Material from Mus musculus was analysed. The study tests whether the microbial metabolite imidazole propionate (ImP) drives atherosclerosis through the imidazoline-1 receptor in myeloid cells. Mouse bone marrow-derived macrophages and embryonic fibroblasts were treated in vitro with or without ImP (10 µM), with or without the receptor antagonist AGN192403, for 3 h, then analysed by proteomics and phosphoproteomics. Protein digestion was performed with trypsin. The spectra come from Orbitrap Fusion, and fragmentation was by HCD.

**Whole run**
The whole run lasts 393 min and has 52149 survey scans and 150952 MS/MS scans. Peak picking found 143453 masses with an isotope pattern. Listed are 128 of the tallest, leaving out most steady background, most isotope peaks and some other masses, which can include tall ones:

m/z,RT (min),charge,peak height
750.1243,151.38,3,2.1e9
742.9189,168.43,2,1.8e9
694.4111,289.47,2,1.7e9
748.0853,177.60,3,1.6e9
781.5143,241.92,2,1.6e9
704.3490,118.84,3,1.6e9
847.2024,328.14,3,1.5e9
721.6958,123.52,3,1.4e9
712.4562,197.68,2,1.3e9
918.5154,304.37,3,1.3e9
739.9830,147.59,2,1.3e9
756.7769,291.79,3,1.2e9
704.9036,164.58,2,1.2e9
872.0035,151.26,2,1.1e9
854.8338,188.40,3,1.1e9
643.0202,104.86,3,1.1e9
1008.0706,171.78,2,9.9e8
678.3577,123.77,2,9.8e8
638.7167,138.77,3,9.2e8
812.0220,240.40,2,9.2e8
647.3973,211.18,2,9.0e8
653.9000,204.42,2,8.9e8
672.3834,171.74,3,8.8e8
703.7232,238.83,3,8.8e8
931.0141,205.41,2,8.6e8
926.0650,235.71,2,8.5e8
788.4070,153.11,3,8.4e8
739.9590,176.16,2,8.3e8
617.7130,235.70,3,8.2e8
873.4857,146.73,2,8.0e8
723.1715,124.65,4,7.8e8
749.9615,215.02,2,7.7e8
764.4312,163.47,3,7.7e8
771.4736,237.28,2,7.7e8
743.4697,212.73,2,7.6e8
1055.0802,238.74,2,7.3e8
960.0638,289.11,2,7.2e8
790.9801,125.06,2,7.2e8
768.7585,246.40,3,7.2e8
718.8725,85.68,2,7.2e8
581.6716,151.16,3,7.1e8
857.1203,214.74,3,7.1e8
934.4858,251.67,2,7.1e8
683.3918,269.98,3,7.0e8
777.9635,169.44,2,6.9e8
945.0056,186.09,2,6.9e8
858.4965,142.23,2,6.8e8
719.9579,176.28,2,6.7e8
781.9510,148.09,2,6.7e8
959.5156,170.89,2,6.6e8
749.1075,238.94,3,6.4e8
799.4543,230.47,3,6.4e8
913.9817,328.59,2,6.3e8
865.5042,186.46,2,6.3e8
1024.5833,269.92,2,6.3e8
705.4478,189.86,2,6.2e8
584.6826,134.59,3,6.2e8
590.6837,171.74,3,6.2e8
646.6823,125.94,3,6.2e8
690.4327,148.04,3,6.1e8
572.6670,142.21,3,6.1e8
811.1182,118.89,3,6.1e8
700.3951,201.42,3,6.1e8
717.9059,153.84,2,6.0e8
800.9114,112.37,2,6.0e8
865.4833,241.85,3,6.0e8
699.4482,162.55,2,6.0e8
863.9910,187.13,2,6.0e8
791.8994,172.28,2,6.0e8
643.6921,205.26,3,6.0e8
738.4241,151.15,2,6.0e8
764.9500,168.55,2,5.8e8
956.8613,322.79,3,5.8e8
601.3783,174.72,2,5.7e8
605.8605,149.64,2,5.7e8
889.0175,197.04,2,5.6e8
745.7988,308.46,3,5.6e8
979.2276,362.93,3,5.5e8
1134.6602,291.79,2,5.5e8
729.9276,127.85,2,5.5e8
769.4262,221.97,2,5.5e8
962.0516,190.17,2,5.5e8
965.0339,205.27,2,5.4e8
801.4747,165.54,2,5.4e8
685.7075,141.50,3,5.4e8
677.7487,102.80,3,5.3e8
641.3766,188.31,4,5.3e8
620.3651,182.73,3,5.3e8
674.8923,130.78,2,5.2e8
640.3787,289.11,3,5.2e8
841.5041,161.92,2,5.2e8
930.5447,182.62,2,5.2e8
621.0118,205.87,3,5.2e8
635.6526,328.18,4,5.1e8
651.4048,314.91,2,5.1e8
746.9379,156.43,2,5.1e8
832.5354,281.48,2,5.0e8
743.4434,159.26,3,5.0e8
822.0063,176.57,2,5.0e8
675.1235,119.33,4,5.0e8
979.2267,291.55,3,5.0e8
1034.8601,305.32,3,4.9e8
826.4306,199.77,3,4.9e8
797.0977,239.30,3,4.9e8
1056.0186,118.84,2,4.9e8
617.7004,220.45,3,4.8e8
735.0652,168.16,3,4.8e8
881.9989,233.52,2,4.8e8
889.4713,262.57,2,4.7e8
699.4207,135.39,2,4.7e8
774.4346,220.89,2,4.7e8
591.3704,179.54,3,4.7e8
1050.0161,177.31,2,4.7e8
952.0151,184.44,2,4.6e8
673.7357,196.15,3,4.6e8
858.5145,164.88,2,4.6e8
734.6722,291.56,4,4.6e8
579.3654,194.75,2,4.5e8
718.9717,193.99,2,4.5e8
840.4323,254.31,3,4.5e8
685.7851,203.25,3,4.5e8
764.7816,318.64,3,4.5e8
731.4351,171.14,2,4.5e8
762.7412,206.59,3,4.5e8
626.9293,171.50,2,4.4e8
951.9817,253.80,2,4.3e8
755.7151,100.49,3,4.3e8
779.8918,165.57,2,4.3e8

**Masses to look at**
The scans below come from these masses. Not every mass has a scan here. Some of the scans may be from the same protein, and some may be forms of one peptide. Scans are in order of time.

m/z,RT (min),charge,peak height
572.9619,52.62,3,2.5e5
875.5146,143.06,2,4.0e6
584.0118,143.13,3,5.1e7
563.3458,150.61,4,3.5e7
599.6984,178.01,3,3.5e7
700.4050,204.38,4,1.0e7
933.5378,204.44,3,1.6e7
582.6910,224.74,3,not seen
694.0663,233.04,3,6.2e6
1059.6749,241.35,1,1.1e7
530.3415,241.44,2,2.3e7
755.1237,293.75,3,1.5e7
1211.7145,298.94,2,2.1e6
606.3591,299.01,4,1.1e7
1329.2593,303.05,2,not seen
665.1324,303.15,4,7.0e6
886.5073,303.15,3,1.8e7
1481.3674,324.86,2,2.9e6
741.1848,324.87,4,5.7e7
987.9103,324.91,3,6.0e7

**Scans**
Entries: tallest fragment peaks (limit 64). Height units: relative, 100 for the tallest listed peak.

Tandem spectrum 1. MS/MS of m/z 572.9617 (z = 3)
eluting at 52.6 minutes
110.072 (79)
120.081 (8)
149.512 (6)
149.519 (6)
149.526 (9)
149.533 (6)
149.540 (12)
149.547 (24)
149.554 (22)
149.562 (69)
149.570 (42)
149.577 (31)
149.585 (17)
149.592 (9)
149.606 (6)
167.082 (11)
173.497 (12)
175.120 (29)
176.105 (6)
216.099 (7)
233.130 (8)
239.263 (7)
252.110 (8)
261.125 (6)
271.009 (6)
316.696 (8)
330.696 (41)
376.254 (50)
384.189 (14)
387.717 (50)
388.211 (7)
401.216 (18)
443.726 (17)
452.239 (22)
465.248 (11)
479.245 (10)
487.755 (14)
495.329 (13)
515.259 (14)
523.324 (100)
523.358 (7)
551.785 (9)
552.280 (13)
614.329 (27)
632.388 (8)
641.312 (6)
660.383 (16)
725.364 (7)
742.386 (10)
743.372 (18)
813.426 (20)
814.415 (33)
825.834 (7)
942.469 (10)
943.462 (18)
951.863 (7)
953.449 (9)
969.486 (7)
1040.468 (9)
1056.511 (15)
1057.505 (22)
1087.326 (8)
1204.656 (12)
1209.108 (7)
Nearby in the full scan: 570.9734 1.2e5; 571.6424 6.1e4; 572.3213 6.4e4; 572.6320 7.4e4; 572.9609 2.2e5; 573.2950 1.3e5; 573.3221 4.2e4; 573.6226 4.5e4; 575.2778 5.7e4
Likeliest peptide: [+304.2071]-AFHNEAQ[+0.9840]VNPER
ID confidence: 85%
Other possibilities: [+304.2071]-AFHNEAQVNPER with an M+1 precursor, probability 15%
Deamidation and a 13C precursor both add about 1 Da.
Protein: T-complex protein 1 subunit alpha (Tcp1, P11983)
Fragment assignments for the leading candidate: 110.07 [Imm-H]; 120.08 [Imm-F]; 175.12 [y1]; 252.11 [HN internal]; 330.70 [b3^2]; 376.25 [b1]; 384.19 [y3-NH3]; 387.72 [b4^2]; 401.22 [y3]; 443.73 [b5-NH3^2]; 452.24 [b5^2]; 479.25 [b6-NH3^2]; 487.76 [b6^2]; 495.33 [a2]; 515.26 [y4]; 523.32 [b2]; 552.28 [b7^2]; 614.33 [y5]; 632.39 [a3]; 660.38 [b3]; 725.36 [y6-H2O]; 743.37 [y6]; 814.42 [y7]; 943.46 [y8]; 1040.47 [y9-NH3]; 1057.51 [y9]

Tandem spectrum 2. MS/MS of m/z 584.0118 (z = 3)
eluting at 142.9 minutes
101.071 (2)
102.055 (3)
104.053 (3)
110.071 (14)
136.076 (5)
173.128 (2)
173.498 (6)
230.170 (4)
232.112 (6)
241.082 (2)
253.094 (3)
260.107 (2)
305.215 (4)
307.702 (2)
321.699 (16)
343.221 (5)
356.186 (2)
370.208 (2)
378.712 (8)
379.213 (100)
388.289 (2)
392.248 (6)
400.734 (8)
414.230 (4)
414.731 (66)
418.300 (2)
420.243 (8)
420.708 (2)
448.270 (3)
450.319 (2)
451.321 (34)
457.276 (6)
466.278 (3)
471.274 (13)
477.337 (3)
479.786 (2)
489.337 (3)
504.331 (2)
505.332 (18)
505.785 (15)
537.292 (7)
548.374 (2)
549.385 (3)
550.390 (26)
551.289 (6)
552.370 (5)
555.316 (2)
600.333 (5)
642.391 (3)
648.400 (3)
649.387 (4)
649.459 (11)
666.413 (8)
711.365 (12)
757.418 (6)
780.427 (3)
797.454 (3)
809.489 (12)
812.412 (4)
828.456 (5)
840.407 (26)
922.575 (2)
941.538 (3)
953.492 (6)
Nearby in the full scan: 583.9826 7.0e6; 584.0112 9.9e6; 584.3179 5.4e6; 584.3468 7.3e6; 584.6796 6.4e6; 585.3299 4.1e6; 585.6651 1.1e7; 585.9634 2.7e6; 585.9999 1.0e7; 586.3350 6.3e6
Likeliest peptide: [+304.2071]-SLHDALC[+57.0215]VVK[+304.2071]
ID confidence: 99%
Protein: T-complex protein 1 subunit alpha (Tcp1, P11983)
Fragment assignments: 110.07 [Imm-H]; 232.11 [C[+57.0215]V-CO internal]; 253.09 [HD internal]; 260.11 [C[+57.0215]V internal]; 305.22 [cleaved tag]; 321.70 [b3^2]; 370.21 [b4-H2O^2]; 379.21 [b4^2]; 392.25 [b1]; 414.73 [b5^2]; 451.32 [y1]; 471.27 [b6^2]; 477.34 [a2]; 505.33 [b2]; 550.39 [y2]; 551.29 [b7^2]; 642.39 [b3]; 649.46 [y3]; 757.42 [b4]; 809.49 [y4]; 828.46 [b5]; 922.58 [y5]; 941.54 [b6]

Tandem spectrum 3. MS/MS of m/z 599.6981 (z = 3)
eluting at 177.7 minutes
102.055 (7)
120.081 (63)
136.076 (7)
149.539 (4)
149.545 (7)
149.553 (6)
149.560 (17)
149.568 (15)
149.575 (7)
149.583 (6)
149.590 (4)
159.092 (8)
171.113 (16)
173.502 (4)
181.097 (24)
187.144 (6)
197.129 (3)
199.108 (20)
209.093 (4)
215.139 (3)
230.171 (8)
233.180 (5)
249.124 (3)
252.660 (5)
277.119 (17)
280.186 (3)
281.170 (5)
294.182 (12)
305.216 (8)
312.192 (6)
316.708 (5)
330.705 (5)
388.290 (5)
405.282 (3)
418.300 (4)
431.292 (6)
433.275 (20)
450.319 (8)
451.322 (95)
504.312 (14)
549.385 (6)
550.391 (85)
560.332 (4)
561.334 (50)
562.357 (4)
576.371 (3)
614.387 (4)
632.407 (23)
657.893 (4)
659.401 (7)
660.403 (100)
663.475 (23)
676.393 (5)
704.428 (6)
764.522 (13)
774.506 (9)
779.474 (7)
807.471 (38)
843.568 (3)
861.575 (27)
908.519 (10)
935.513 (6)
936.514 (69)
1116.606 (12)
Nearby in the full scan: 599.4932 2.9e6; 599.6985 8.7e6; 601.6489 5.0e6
Likeliest peptide: [+304.2071]-QAGVFEPTIVK[+304.2071]
ID confidence: 99%
Protein: T-complex protein 1 subunit alpha (Tcp1, P11983)
Fragment assignments: 102.06 [Imm-E]; 120.08 [Imm-F]; 171.11 [PT-CO internal]; 181.10 [PT-H2O internal]; 187.14 [TI-CO internal]; 197.13 [TI-H2O internal]; 199.11 [PT internal]; 215.14 [TI internal]; 249.12 [FE-CO internal]; 277.12 [FE internal]; 294.18 [PTI-H2O internal]; 305.22 [cleaved tag]; 312.19 [PTI internal]; 405.28 [a1]; 431.29 [y5^2]; 433.28 [b1]; 451.32 [y1]; 504.31 [b2]; 550.39 [y2]; 561.33 [b3]; 632.41 [a4]; 660.40 [b4]; 663.48 [y3]; 764.52 [y4]; 779.47 [a5]; 807.47 [b5]; 843.57 [y5-H2O]; 861.58 [y5]; 908.52 [a6]; 936.51 [b6]; 1116.61 [b8-H2O]

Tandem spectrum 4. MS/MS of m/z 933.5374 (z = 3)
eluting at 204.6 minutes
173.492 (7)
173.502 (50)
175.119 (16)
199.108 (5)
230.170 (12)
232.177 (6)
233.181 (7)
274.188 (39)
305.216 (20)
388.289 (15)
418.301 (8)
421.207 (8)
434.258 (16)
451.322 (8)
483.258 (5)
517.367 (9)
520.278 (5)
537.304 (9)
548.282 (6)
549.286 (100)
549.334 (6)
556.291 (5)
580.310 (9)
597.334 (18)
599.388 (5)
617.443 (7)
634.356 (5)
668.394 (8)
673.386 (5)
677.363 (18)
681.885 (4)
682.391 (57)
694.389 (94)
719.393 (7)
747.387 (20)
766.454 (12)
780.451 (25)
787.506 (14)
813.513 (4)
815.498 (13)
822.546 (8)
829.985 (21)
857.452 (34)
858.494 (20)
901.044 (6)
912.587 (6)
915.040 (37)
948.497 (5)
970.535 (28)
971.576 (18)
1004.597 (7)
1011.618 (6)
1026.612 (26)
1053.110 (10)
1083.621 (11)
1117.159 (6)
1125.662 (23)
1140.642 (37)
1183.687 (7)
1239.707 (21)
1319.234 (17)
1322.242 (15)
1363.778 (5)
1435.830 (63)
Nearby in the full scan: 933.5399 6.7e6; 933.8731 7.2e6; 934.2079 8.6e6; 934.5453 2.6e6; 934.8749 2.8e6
Likeliest peptide: [+304.2071]-EDPTPSK[+304.2071]PVVGIIYPPPEVR
ID confidence: 99%
Protein: Splicing factor 3A subunit 1 (Sf3a1, Q8K4Z5)
Fragment assignments: 175.12 [y1]; 199.11 [PT internal]; 274.19 [y2]; 305.22 [cleaved tag]; 421.21 [PPPE internal]; 434.26 [b1]; 483.26 [y4-NH3]; 520.28 [PPPEV internal]; 549.29 [b2]; 580.31 [y5-NH3]; 597.33 [y5]; 673.39 [b7-H2O^2]; 677.36 [y6-NH3]; 682.39 [b7^2]; 694.39 [y6]; 719.39 [a4]; 747.39 [b4]; 780.45 [b9^2]; 813.51 [PSK[+304.2071]PV internal]; 815.50 [PTPSK[+304.2071] internal]; 829.99 [b10^2]; 857.45 [y7]; 858.49 [b11^2]; 912.59 [PSK[+304.2071]PVV internal]; 915.04 [b12^2]; 970.54 [y8]; 971.58 [b13^2]; 1026.61 [y16^2]; 1053.11 [b14^2]; 1083.62 [y9]; 1117.16 [y18-NH3^2]; 1125.66 [y18^2]; 1140.64 [y10]; 1239.71 [y11]; 1363.78 [b7]; 1435.83 [y13]

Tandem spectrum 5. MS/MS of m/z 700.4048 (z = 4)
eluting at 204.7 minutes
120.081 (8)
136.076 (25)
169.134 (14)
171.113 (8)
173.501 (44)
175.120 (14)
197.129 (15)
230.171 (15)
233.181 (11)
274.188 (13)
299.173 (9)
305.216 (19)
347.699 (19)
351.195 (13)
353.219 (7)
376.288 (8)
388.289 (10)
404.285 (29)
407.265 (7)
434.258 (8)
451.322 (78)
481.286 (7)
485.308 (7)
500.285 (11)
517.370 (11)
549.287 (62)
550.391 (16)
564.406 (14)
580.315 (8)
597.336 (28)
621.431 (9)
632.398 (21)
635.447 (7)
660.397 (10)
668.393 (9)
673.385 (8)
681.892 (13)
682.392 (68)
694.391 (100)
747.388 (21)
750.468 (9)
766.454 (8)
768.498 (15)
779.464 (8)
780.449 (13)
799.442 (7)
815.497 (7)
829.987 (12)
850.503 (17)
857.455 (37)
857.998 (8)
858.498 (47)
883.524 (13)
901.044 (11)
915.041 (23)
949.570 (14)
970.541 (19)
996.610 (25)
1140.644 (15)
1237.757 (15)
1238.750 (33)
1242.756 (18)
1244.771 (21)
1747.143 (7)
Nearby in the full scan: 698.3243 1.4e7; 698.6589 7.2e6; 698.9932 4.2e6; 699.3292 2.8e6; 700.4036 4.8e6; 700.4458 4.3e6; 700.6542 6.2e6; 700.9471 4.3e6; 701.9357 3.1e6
The same neutral mass as scan 4, at another charge and at about the same time. The peaks in common include that scan's b12^2, y1, y2, y5, y6, y7, y8 and y10.
Likeliest peptide: [+304.2071]-EDPTPSK[+304.2071]PVVGIIYPPPEVR
ID confidence: 99%
Protein: Splicing factor 3A subunit 1 (Sf3a1, Q8K4Z5)
Fragment assignments: 136.08 [Imm-Y]; 169.13 [PV-CO internal]; 171.11 [GI internal]; 175.12 [y1]; 197.13 [PV internal]; 274.19 [y2]; 299.17 [y5^2]; 305.22 [cleaved tag]; 347.70 [y6^2]; 353.22 [PVVG internal]; 434.26 [b1]; 500.29 [y4]; 549.29 [b2]; 580.32 [y5-NH3]; 597.34 [y5]; 673.39 [b7-H2O^2]; 682.39 [b7^2]; 694.39 [y6]; 747.39 [b4]; 780.45 [b9^2]; 815.50 [PTPSK[+304.2071] internal]; 829.99 [b10^2]; 857.46 [y7]; 858.50 [b11^2]; 915.04 [b12^2]; 970.54 [y8]; 1140.64 [y10]
Probable co-eluting peptide: [+304.2071]-VIDFAVK[+304.2071] (2+, m/z 700.45): 451.32 [y1]; 517.37 [b2]; 550.39 [y2]; 621.43 [y3]; 632.40 [b3]; 768.50 [y4]; 779.46 [b4]; 850.50 [b5]; 883.52 [y5]; 949.57 [b6]; 996.61 [y6]

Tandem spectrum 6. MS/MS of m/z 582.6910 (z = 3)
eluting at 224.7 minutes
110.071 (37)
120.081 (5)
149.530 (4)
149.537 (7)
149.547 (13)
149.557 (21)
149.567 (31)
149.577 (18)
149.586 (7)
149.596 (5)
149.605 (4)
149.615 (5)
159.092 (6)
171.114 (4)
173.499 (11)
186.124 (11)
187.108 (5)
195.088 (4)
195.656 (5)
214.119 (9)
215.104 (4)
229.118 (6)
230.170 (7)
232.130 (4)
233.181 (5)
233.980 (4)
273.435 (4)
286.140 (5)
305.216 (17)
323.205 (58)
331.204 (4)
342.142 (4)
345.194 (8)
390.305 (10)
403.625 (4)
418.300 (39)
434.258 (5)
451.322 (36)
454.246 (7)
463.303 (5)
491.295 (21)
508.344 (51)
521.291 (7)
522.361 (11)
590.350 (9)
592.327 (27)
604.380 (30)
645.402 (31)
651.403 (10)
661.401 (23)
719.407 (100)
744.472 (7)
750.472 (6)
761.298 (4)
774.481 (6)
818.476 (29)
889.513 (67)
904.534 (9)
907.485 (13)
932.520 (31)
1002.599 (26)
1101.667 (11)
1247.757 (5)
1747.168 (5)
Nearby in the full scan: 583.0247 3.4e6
Likeliest peptide: [+304.2071]-WIGLDLVHGK[+304.2071]
ID confidence: 99%
Protein: T-complex protein 1 subunit alpha (Tcp1, P11983)
Fragment assignments: 110.07 [Imm-H]; 159.09 [Imm-W]; 171.11 [IG internal]; 195.09 [HG internal]; 229.12 [LD internal]; 286.14 [GLD internal]; 305.22 [cleaved tag]; 323.21 [y3^2]; 451.32 [y1]; 463.30 [a1]; 491.30 [b1]; 508.34 [y2]; 604.38 [b2]; 645.40 [y3]; 661.40 [b3]; 744.47 [y4]; 774.48 [b4]; 889.51 [b5]; 1002.60 [b6]; 1101.67 [b7]

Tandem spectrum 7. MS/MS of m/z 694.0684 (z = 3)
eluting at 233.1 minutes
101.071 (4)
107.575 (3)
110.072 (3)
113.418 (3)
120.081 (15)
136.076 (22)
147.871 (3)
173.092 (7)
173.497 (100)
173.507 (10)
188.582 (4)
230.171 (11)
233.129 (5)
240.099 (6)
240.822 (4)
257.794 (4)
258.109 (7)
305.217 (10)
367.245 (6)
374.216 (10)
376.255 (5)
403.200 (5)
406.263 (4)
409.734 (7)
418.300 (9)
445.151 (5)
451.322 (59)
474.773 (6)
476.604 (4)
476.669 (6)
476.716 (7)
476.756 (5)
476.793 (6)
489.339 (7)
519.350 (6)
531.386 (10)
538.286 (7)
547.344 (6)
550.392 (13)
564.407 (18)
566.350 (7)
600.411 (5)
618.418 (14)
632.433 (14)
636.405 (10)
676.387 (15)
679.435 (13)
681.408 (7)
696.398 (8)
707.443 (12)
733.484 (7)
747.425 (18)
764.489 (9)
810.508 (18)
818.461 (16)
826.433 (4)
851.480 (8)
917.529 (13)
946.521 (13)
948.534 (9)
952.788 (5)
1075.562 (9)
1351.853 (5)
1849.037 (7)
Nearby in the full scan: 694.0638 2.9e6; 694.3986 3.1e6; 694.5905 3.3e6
Likeliest peptide: [+304.2071]-ELEAAQEQLAELK[+304.2071]
ID confidence: 95%
Protein: GRIP and coiled-coil domain-containing protein 1 (Gcc1, Q9D4H2)
Fragment assignments: 101.07 [Imm-Q]; 305.22 [cleaved tag]; 406.26 [a1]; 451.32 [y1]; 519.35 [a2]; 547.34 [b2]; 564.41 [y2]; 676.39 [b3]; 747.43 [b4]; 764.49 [y4]; 818.46 [b5]; 946.52 [b6]; 1075.56 [b7]

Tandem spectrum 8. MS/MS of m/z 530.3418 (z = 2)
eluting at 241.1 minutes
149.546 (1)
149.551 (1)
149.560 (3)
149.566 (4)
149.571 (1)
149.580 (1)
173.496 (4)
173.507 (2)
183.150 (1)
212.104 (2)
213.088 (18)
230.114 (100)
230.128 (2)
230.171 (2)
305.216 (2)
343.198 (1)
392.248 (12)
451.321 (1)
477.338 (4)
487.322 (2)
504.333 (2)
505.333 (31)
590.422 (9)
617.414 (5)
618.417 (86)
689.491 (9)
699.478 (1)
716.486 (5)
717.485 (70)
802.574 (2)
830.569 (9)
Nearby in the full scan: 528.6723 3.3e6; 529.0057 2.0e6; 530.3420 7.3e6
Likeliest peptide: [+304.2071]-SLLVIPN
ID confidence: 98%
Protein: T-complex protein 1 subunit alpha (Tcp1, P11983)
Fragment assignments: 212.10 [y2-H2O]; 213.09 [y2-NH3]; 230.11 [y2]; 305.22 [cleaved tag]; 343.20 [y3]; 392.25 [b1]; 477.34 [a2]; 487.32 [b2-H2O]; 505.33 [b2]; 590.42 [a3]; 618.42 [b3]; 689.49 [a4]; 699.48 [b4-H2O]; 717.49 [b4]; 802.57 [a5]; 830.57 [b5]

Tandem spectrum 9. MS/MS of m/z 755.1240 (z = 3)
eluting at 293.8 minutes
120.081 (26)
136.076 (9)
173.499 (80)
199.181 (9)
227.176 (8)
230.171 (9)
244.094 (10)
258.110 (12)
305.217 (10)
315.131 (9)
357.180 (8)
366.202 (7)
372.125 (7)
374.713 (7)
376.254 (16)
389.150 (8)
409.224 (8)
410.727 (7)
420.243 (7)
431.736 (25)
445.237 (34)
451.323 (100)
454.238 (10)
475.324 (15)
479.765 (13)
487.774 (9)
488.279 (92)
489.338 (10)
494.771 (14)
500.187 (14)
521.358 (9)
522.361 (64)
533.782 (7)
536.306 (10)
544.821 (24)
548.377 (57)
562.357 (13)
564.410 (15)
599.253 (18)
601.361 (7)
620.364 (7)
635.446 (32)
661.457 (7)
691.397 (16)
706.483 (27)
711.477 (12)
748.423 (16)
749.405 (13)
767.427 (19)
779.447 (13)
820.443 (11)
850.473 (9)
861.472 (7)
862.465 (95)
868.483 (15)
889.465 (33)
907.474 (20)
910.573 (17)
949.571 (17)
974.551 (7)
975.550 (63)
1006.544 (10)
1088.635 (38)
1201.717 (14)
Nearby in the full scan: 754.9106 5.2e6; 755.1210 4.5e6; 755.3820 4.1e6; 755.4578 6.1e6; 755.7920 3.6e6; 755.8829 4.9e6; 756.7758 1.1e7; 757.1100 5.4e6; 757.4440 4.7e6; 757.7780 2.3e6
Likeliest peptide: [+304.2071]-AVSEGNLLLLNEALAK[+304.2071]
ID confidence: 99%
Protein: PCI domain-containing protein 2 (Pcid2, Q8BFV2)
Fragment assignments: 305.22 [cleaved tag]; 315.13 [NEA internal]; 357.18 [LNE internal]; 376.25 [b1]; 451.32 [y1]; 475.32 [b2]; 522.36 [y2]; 562.36 [b3]; 635.45 [y3]; 691.40 [b4]; 706.48 [y4]; 748.42 [b5]; 862.47 [b6]; 949.57 [y6]; 975.55 [b7]; 1088.64 [b8]; 1201.72 [b9]

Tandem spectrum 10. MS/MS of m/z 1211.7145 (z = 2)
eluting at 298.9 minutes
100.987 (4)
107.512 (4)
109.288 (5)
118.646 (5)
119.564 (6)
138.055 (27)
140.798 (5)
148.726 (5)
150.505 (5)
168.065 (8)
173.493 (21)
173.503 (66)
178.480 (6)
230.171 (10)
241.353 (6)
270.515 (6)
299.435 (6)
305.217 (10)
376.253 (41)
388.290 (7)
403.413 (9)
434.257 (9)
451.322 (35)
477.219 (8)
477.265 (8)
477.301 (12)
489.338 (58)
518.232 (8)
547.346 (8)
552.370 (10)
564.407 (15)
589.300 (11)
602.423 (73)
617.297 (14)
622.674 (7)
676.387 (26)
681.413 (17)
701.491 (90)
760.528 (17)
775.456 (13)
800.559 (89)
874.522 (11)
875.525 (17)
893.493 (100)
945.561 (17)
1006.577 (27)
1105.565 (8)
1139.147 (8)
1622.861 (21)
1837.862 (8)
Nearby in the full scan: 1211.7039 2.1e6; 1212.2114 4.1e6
Likeliest peptide: [+304.2071]-ALIVVPYAEGVIPDETK[+304.2071]
ID confidence: 99%
Protein: Serine and arginine-rich splicing factor 11 (Srsf11, E9Q6E5)
Fragment assignments: 305.22 [cleaved tag]; 376.25 [b1]; 451.32 [y1]; 489.34 [b2]; 552.37 [y2]; 602.42 [b3]; 617.30 [PYAEGV internal]; 681.41 [y3]; 701.49 [b4]; 800.56 [b5]; 893.49 [y5]; 1006.58 [y6]; 1622.86 [y12]

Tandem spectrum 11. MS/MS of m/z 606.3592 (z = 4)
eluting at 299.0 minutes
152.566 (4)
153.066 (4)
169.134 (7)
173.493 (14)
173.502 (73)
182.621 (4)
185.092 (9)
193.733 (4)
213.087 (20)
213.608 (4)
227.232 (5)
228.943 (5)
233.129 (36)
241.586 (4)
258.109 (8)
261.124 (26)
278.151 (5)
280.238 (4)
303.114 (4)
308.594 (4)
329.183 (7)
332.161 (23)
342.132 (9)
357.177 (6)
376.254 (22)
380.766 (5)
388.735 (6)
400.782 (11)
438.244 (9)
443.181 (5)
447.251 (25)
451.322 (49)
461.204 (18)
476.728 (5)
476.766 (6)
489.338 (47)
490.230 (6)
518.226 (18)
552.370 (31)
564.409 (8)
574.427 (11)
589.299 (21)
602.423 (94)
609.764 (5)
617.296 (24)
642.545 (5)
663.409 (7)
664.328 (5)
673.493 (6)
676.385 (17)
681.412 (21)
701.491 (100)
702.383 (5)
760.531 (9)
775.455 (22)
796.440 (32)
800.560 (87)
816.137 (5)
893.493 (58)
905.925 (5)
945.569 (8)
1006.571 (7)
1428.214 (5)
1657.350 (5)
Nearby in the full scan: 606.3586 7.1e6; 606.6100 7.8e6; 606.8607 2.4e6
Same neutral mass as scan 10, at another charge and at about the same time. The peaks in common include that scan's b3, b4, b5, y1, y2, y3, y5 and y6.
Likeliest peptide: [+304.2071]-ALIVVPYAEGVIPDETK[+304.2071]
ID confidence: 99%
Protein: Serine and arginine-rich splicing factor 11 (Srsf11, E9Q6E5)
Fragment assignments: 185.09 [PD-CO internal]; 213.09 [PD internal]; 233.13 [PY-CO internal]; 258.11 [AEG internal]; 261.12 [PY internal]; 332.16 [PYA internal]; 342.13 [PDE internal]; 357.18 [AEGV internal]; 376.25 [b1]; 438.24 [y5-H2O^2]; 443.18 [PDET internal]; 447.25 [y5^2]; 451.32 [y1]; 461.20 [PYAE internal]; 489.34 [b2]; 518.23 [PYAEG internal]; 552.37 [y2]; 574.43 [a3]; 602.42 [b3]; 617.30 [PYAEGV internal]; 663.41 [y3-H2O]; 673.49 [a4]; 681.41 [y3]; 701.49 [b4]; 796.44 [y4]; 800.56 [b5]; 893.49 [y5]; 1006.57 [y6]

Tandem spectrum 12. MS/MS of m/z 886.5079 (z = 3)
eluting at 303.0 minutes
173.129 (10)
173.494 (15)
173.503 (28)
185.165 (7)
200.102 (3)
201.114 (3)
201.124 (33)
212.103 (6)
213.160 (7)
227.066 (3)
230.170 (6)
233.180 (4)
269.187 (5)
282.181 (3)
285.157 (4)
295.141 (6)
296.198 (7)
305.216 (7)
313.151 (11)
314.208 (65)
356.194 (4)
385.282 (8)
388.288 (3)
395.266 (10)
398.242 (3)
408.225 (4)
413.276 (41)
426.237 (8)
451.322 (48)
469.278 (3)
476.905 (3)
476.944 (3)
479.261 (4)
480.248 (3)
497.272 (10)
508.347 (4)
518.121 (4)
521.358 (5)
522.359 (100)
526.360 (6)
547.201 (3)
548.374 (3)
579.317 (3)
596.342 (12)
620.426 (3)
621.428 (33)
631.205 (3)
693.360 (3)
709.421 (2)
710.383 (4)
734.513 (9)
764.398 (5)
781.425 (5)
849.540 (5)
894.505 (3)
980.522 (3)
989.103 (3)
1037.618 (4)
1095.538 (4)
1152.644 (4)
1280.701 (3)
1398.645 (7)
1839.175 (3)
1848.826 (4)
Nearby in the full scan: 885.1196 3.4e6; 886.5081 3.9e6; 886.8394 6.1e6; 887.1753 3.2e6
Likeliest peptide: SLLVIPNTLAVNAAQDSTDLVAK[+304.2071]
ID confidence: 99%
Protein: T-complex protein 1 subunit alpha (Tcp1, P11983)
Fragment assignments: 173.13 [a2]; 185.17 [LV-CO internal]; 200.10 [AQ internal]; 201.12 [b2]; 212.10 [PN internal]; 213.16 [LV internal]; 285.16 [AVN internal]; 295.14 [PNT-H2O internal]; 296.20 [b3-H2O]; 305.22 [cleaved tag]; 313.15 [PNT internal]; 314.21 [b3]; 356.19 [AVNA internal]; 385.28 [a4]; 395.27 [b4-H2O]; 398.24 [LAVN internal]; 413.28 [b4]; 426.24 [IPNT internal]; 451.32 [y1]; 497.27 [PNTLA internal]; 508.35 [b5-H2O]; 522.36 [y2]; 526.36 [b5]; 596.34 [PNTLAV internal]; 621.43 [y3]; 734.51 [y4]; 849.54 [y5]; 1037.62 [y7]; 1152.64 [y8]; 1280.70 [y9]

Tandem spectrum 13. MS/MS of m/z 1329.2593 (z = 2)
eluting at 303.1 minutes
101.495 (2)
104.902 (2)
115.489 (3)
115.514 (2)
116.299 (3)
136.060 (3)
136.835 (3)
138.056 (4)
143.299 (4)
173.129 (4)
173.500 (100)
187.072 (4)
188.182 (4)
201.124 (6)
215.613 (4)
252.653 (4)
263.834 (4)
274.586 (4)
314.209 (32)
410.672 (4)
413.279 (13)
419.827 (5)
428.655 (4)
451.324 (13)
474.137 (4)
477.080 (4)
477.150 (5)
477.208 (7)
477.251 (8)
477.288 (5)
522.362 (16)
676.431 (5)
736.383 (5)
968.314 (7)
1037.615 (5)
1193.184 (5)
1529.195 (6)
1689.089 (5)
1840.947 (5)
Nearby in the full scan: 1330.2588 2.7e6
Same neutral mass as scan 12, in a different charge state and at about the same time. The peaks in common include scan 12's b2, b3, b4, y1, y2 and y7.
Likeliest peptide: SLLVIPNTLAVNAAQDSTDLVAK[+304.2071]
ID confidence: 90%
Protein: T-complex protein 1 subunit alpha (Tcp1, P11983)
Fragment assignments: 173.13 [a2]; 201.12 [b2]; 314.21 [b3]; 413.28 [b4]; 451.32 [y1]; 522.36 [y2]; 1037.62 [y7]

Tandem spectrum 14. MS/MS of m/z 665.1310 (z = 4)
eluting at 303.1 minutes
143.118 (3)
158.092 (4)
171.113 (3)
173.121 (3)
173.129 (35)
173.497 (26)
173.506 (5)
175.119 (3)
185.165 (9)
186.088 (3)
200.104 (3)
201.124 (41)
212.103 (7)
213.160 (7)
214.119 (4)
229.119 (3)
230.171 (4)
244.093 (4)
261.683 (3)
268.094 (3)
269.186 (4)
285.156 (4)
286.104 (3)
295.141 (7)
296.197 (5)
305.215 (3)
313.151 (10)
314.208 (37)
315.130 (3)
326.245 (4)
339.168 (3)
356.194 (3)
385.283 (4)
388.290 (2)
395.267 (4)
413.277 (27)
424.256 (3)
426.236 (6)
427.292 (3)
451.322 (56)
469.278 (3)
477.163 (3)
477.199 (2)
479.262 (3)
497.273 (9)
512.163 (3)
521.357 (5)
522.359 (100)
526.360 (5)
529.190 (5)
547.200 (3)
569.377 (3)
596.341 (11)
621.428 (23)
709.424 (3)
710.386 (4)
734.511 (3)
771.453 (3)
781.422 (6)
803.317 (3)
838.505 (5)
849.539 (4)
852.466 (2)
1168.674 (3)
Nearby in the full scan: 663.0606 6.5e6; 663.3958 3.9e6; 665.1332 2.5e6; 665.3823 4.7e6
Same neutral mass as scan 12, at another charge and at about the same time. The peaks in common include that scan's b3, b4, b5, y1, y2, y3, y4 and y5.
Likeliest peptide: SLLVIPNTLAVNAAQDSTDLVAK[+304.2071]
ID confidence: 90%
Protein: T-complex protein 1 subunit alpha (Tcp1, P11983)
Fragment assignments: 143.12 [AV-CO internal]; 158.09 [NA-CO internal]; 171.11 [AV internal]; 173.13 [a2]; 185.17 [LV-CO internal]; 186.09 [NA internal]; 200.10 [AQ internal]; 201.12 [b2]; 212.10 [PN internal]; 213.16 [LV internal]; 214.12 [VN internal]; 229.12 [DL internal]; 244.09 [QD internal]; 261.68 [y2^2]; 285.16 [AVN internal]; 295.14 [PNT-H2O internal]; 296.20 [b3-H2O]; 305.22 [cleaved tag]; 313.15 [PNT internal]; 314.21 [b3]; 315.13 [AQD internal]; 326.25 [LLV internal]; 356.19 [AVNA internal]; 385.28 [a4]; 395.27 [b4-H2O]; 413.28 [b4]; 424.26 [VIPN internal]; 426.24 [IPNT internal]; 451.32 [y1]; 497.27 [PNTLA internal]; 522.36 [y2]; 526.36 [b5]; 596.34 [PNTLAV internal]; 621.43 [y3]; 734.51 [y4]; 838.51 [b8]; 849.54 [y5]

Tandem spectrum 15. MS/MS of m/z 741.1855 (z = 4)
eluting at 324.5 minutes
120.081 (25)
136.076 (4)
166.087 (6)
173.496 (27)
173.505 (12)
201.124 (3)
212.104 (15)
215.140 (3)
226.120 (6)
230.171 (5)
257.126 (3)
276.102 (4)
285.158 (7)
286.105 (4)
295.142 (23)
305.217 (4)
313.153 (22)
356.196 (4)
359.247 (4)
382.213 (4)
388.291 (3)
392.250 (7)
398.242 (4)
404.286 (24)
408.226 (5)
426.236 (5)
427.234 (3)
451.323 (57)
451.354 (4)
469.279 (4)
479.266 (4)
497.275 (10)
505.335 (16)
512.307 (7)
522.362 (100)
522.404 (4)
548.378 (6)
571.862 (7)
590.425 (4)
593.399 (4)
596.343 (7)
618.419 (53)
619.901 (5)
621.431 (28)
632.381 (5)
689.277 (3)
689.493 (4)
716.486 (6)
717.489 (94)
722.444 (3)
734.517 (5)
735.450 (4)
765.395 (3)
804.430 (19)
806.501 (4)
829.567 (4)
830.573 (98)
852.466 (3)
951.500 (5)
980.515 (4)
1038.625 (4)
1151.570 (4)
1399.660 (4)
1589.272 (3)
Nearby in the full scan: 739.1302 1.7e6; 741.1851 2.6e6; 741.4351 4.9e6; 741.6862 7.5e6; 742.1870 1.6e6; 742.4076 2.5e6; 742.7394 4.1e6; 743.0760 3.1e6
Relative to scan 13, the neutral mass is about 304.21 Da heavier. The peaks in common include that scan's y1 and y2. Moved by the same mass: that scan's b2 to 505.34, b3 to 618.42, b4 to 717.49.
Likeliest peptide: [+304.2071]-SLLVIPNTLAVNAAQDSTDLVAK[+304.2071]
ID confidence: 90%
Protein: T-complex protein 1 subunit alpha (Tcp1, P11983)
Fragment assignments: 212.10 [PN internal]; 215.14 [TL internal]; 257.13 [NAA internal]; 285.16 [AVN internal]; 295.14 [PNT-H2O internal]; 305.22 [cleaved tag]; 313.15 [PNT internal]; 356.20 [AVNA internal]; 359.25 [y4-NH3^2]; 392.25 [b1]; 398.24 [LAVN internal]; 426.24 [IPNT internal]; 451.32 [y1]; 497.28 [PNTLA internal]; 505.34 [b2]; 522.36 [y2]; 590.43 [a3]; 596.34 [PNTLAV internal]; 618.42 [b3]; 621.43 [y3]; 689.49 [a4]; 717.49 [b4]; 734.52 [y4]; 830.57 [b5]

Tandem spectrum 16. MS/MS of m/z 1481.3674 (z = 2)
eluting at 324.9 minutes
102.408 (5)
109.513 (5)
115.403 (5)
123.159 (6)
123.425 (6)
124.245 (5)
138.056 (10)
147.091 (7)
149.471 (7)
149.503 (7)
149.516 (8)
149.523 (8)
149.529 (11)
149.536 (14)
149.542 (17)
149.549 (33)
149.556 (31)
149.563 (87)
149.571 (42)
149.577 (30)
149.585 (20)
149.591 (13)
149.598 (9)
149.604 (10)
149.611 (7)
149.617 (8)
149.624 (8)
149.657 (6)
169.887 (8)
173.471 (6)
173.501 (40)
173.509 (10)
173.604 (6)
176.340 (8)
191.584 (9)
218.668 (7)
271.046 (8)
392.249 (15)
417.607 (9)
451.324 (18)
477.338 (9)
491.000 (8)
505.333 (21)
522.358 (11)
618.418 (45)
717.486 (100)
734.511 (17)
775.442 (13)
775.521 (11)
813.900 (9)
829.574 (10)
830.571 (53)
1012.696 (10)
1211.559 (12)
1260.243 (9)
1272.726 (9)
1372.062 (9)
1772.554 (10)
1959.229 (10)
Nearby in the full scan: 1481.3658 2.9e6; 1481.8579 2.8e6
Same neutral mass as scan 15, in a different charge state and at about the same time. Shared peaks include that scan's b1, b2, b3, b4, b5, y1, y2 and y4.
Likeliest peptide: [+304.2071]-SLLVIPNTLAVNAAQDSTDLVAK[+304.2071]
ID confidence: 90%
Protein: T-complex protein 1 subunit alpha (Tcp1, P11983)
Fragment assignments: 392.25 [b1]; 451.32 [y1]; 477.34 [a2]; 505.33 [b2]; 522.36 [y2]; 618.42 [b3]; 717.49 [b4]; 734.51 [y4]; 830.57 [b5]

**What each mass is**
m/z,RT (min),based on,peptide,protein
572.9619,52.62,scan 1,[+304.2071]-AFHNEAQ[+0.9840]VNPER,Tcp1
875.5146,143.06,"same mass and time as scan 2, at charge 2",[+304.2071]-SLHDALC[+57.0215]VVK[+304.2071],Tcp1
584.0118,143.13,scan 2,[+304.2071]-SLHDALC[+57.0215]VVK[+304.2071],Tcp1
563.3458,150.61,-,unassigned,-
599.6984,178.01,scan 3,[+304.2071]-QAGVFEPTIVK[+304.2071],Tcp1
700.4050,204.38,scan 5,[+304.2071]-EDPTPSK[+304.2071]PVVGIIYPPPEVR,Sf3a1
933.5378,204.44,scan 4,[+304.2071]-EDPTPSK[+304.2071]PVVGIIYPPPEVR,Sf3a1
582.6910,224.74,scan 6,[+304.2071]-WIGLDLVHGK[+304.2071],Tcp1
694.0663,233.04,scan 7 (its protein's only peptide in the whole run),[+304.2071]-ELEAAQEQLAELK[+304.2071],Gcc1 (rests on one peptide)
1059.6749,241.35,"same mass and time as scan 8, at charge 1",[+304.2071]-SLLVIPN,Tcp1
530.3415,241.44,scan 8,[+304.2071]-SLLVIPN,Tcp1
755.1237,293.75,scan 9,[+304.2071]-AVSEGNLLLLNEALAK[+304.2071],Pcid2
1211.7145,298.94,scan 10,[+304.2071]-ALIVVPYAEGVIPDETK[+304.2071],Srsf11
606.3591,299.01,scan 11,[+304.2071]-ALIVVPYAEGVIPDETK[+304.2071],Srsf11
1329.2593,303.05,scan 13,SLLVIPNTLAVNAAQDSTDLVAK[+304.2071],Tcp1
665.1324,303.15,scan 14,SLLVIPNTLAVNAAQDSTDLVAK[+304.2071],Tcp1
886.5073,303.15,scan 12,SLLVIPNTLAVNAAQDSTDLVAK[+304.2071],Tcp1
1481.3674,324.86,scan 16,[+304.2071]-SLLVIPNTLAVNAAQDSTDLVAK[+304.2071],Tcp1
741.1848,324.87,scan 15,[+304.2071]-SLLVIPNTLAVNAAQDSTDLVAK[+304.2071],Tcp1
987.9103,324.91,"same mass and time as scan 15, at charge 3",[+304.2071]-SLLVIPNTLAVNAAQDSTDLVAK[+304.2071],Tcp1

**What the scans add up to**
- Scans 1, 2, 3, 6, 8, 12, 13, 14, 15 and 16: 6 peptides of T-complex protein 1 subunit alpha (Tcp1, P11983). These scans cover residues 391-400, 444-466, 469-480, 485-494 and 500-510 of its 556 residues.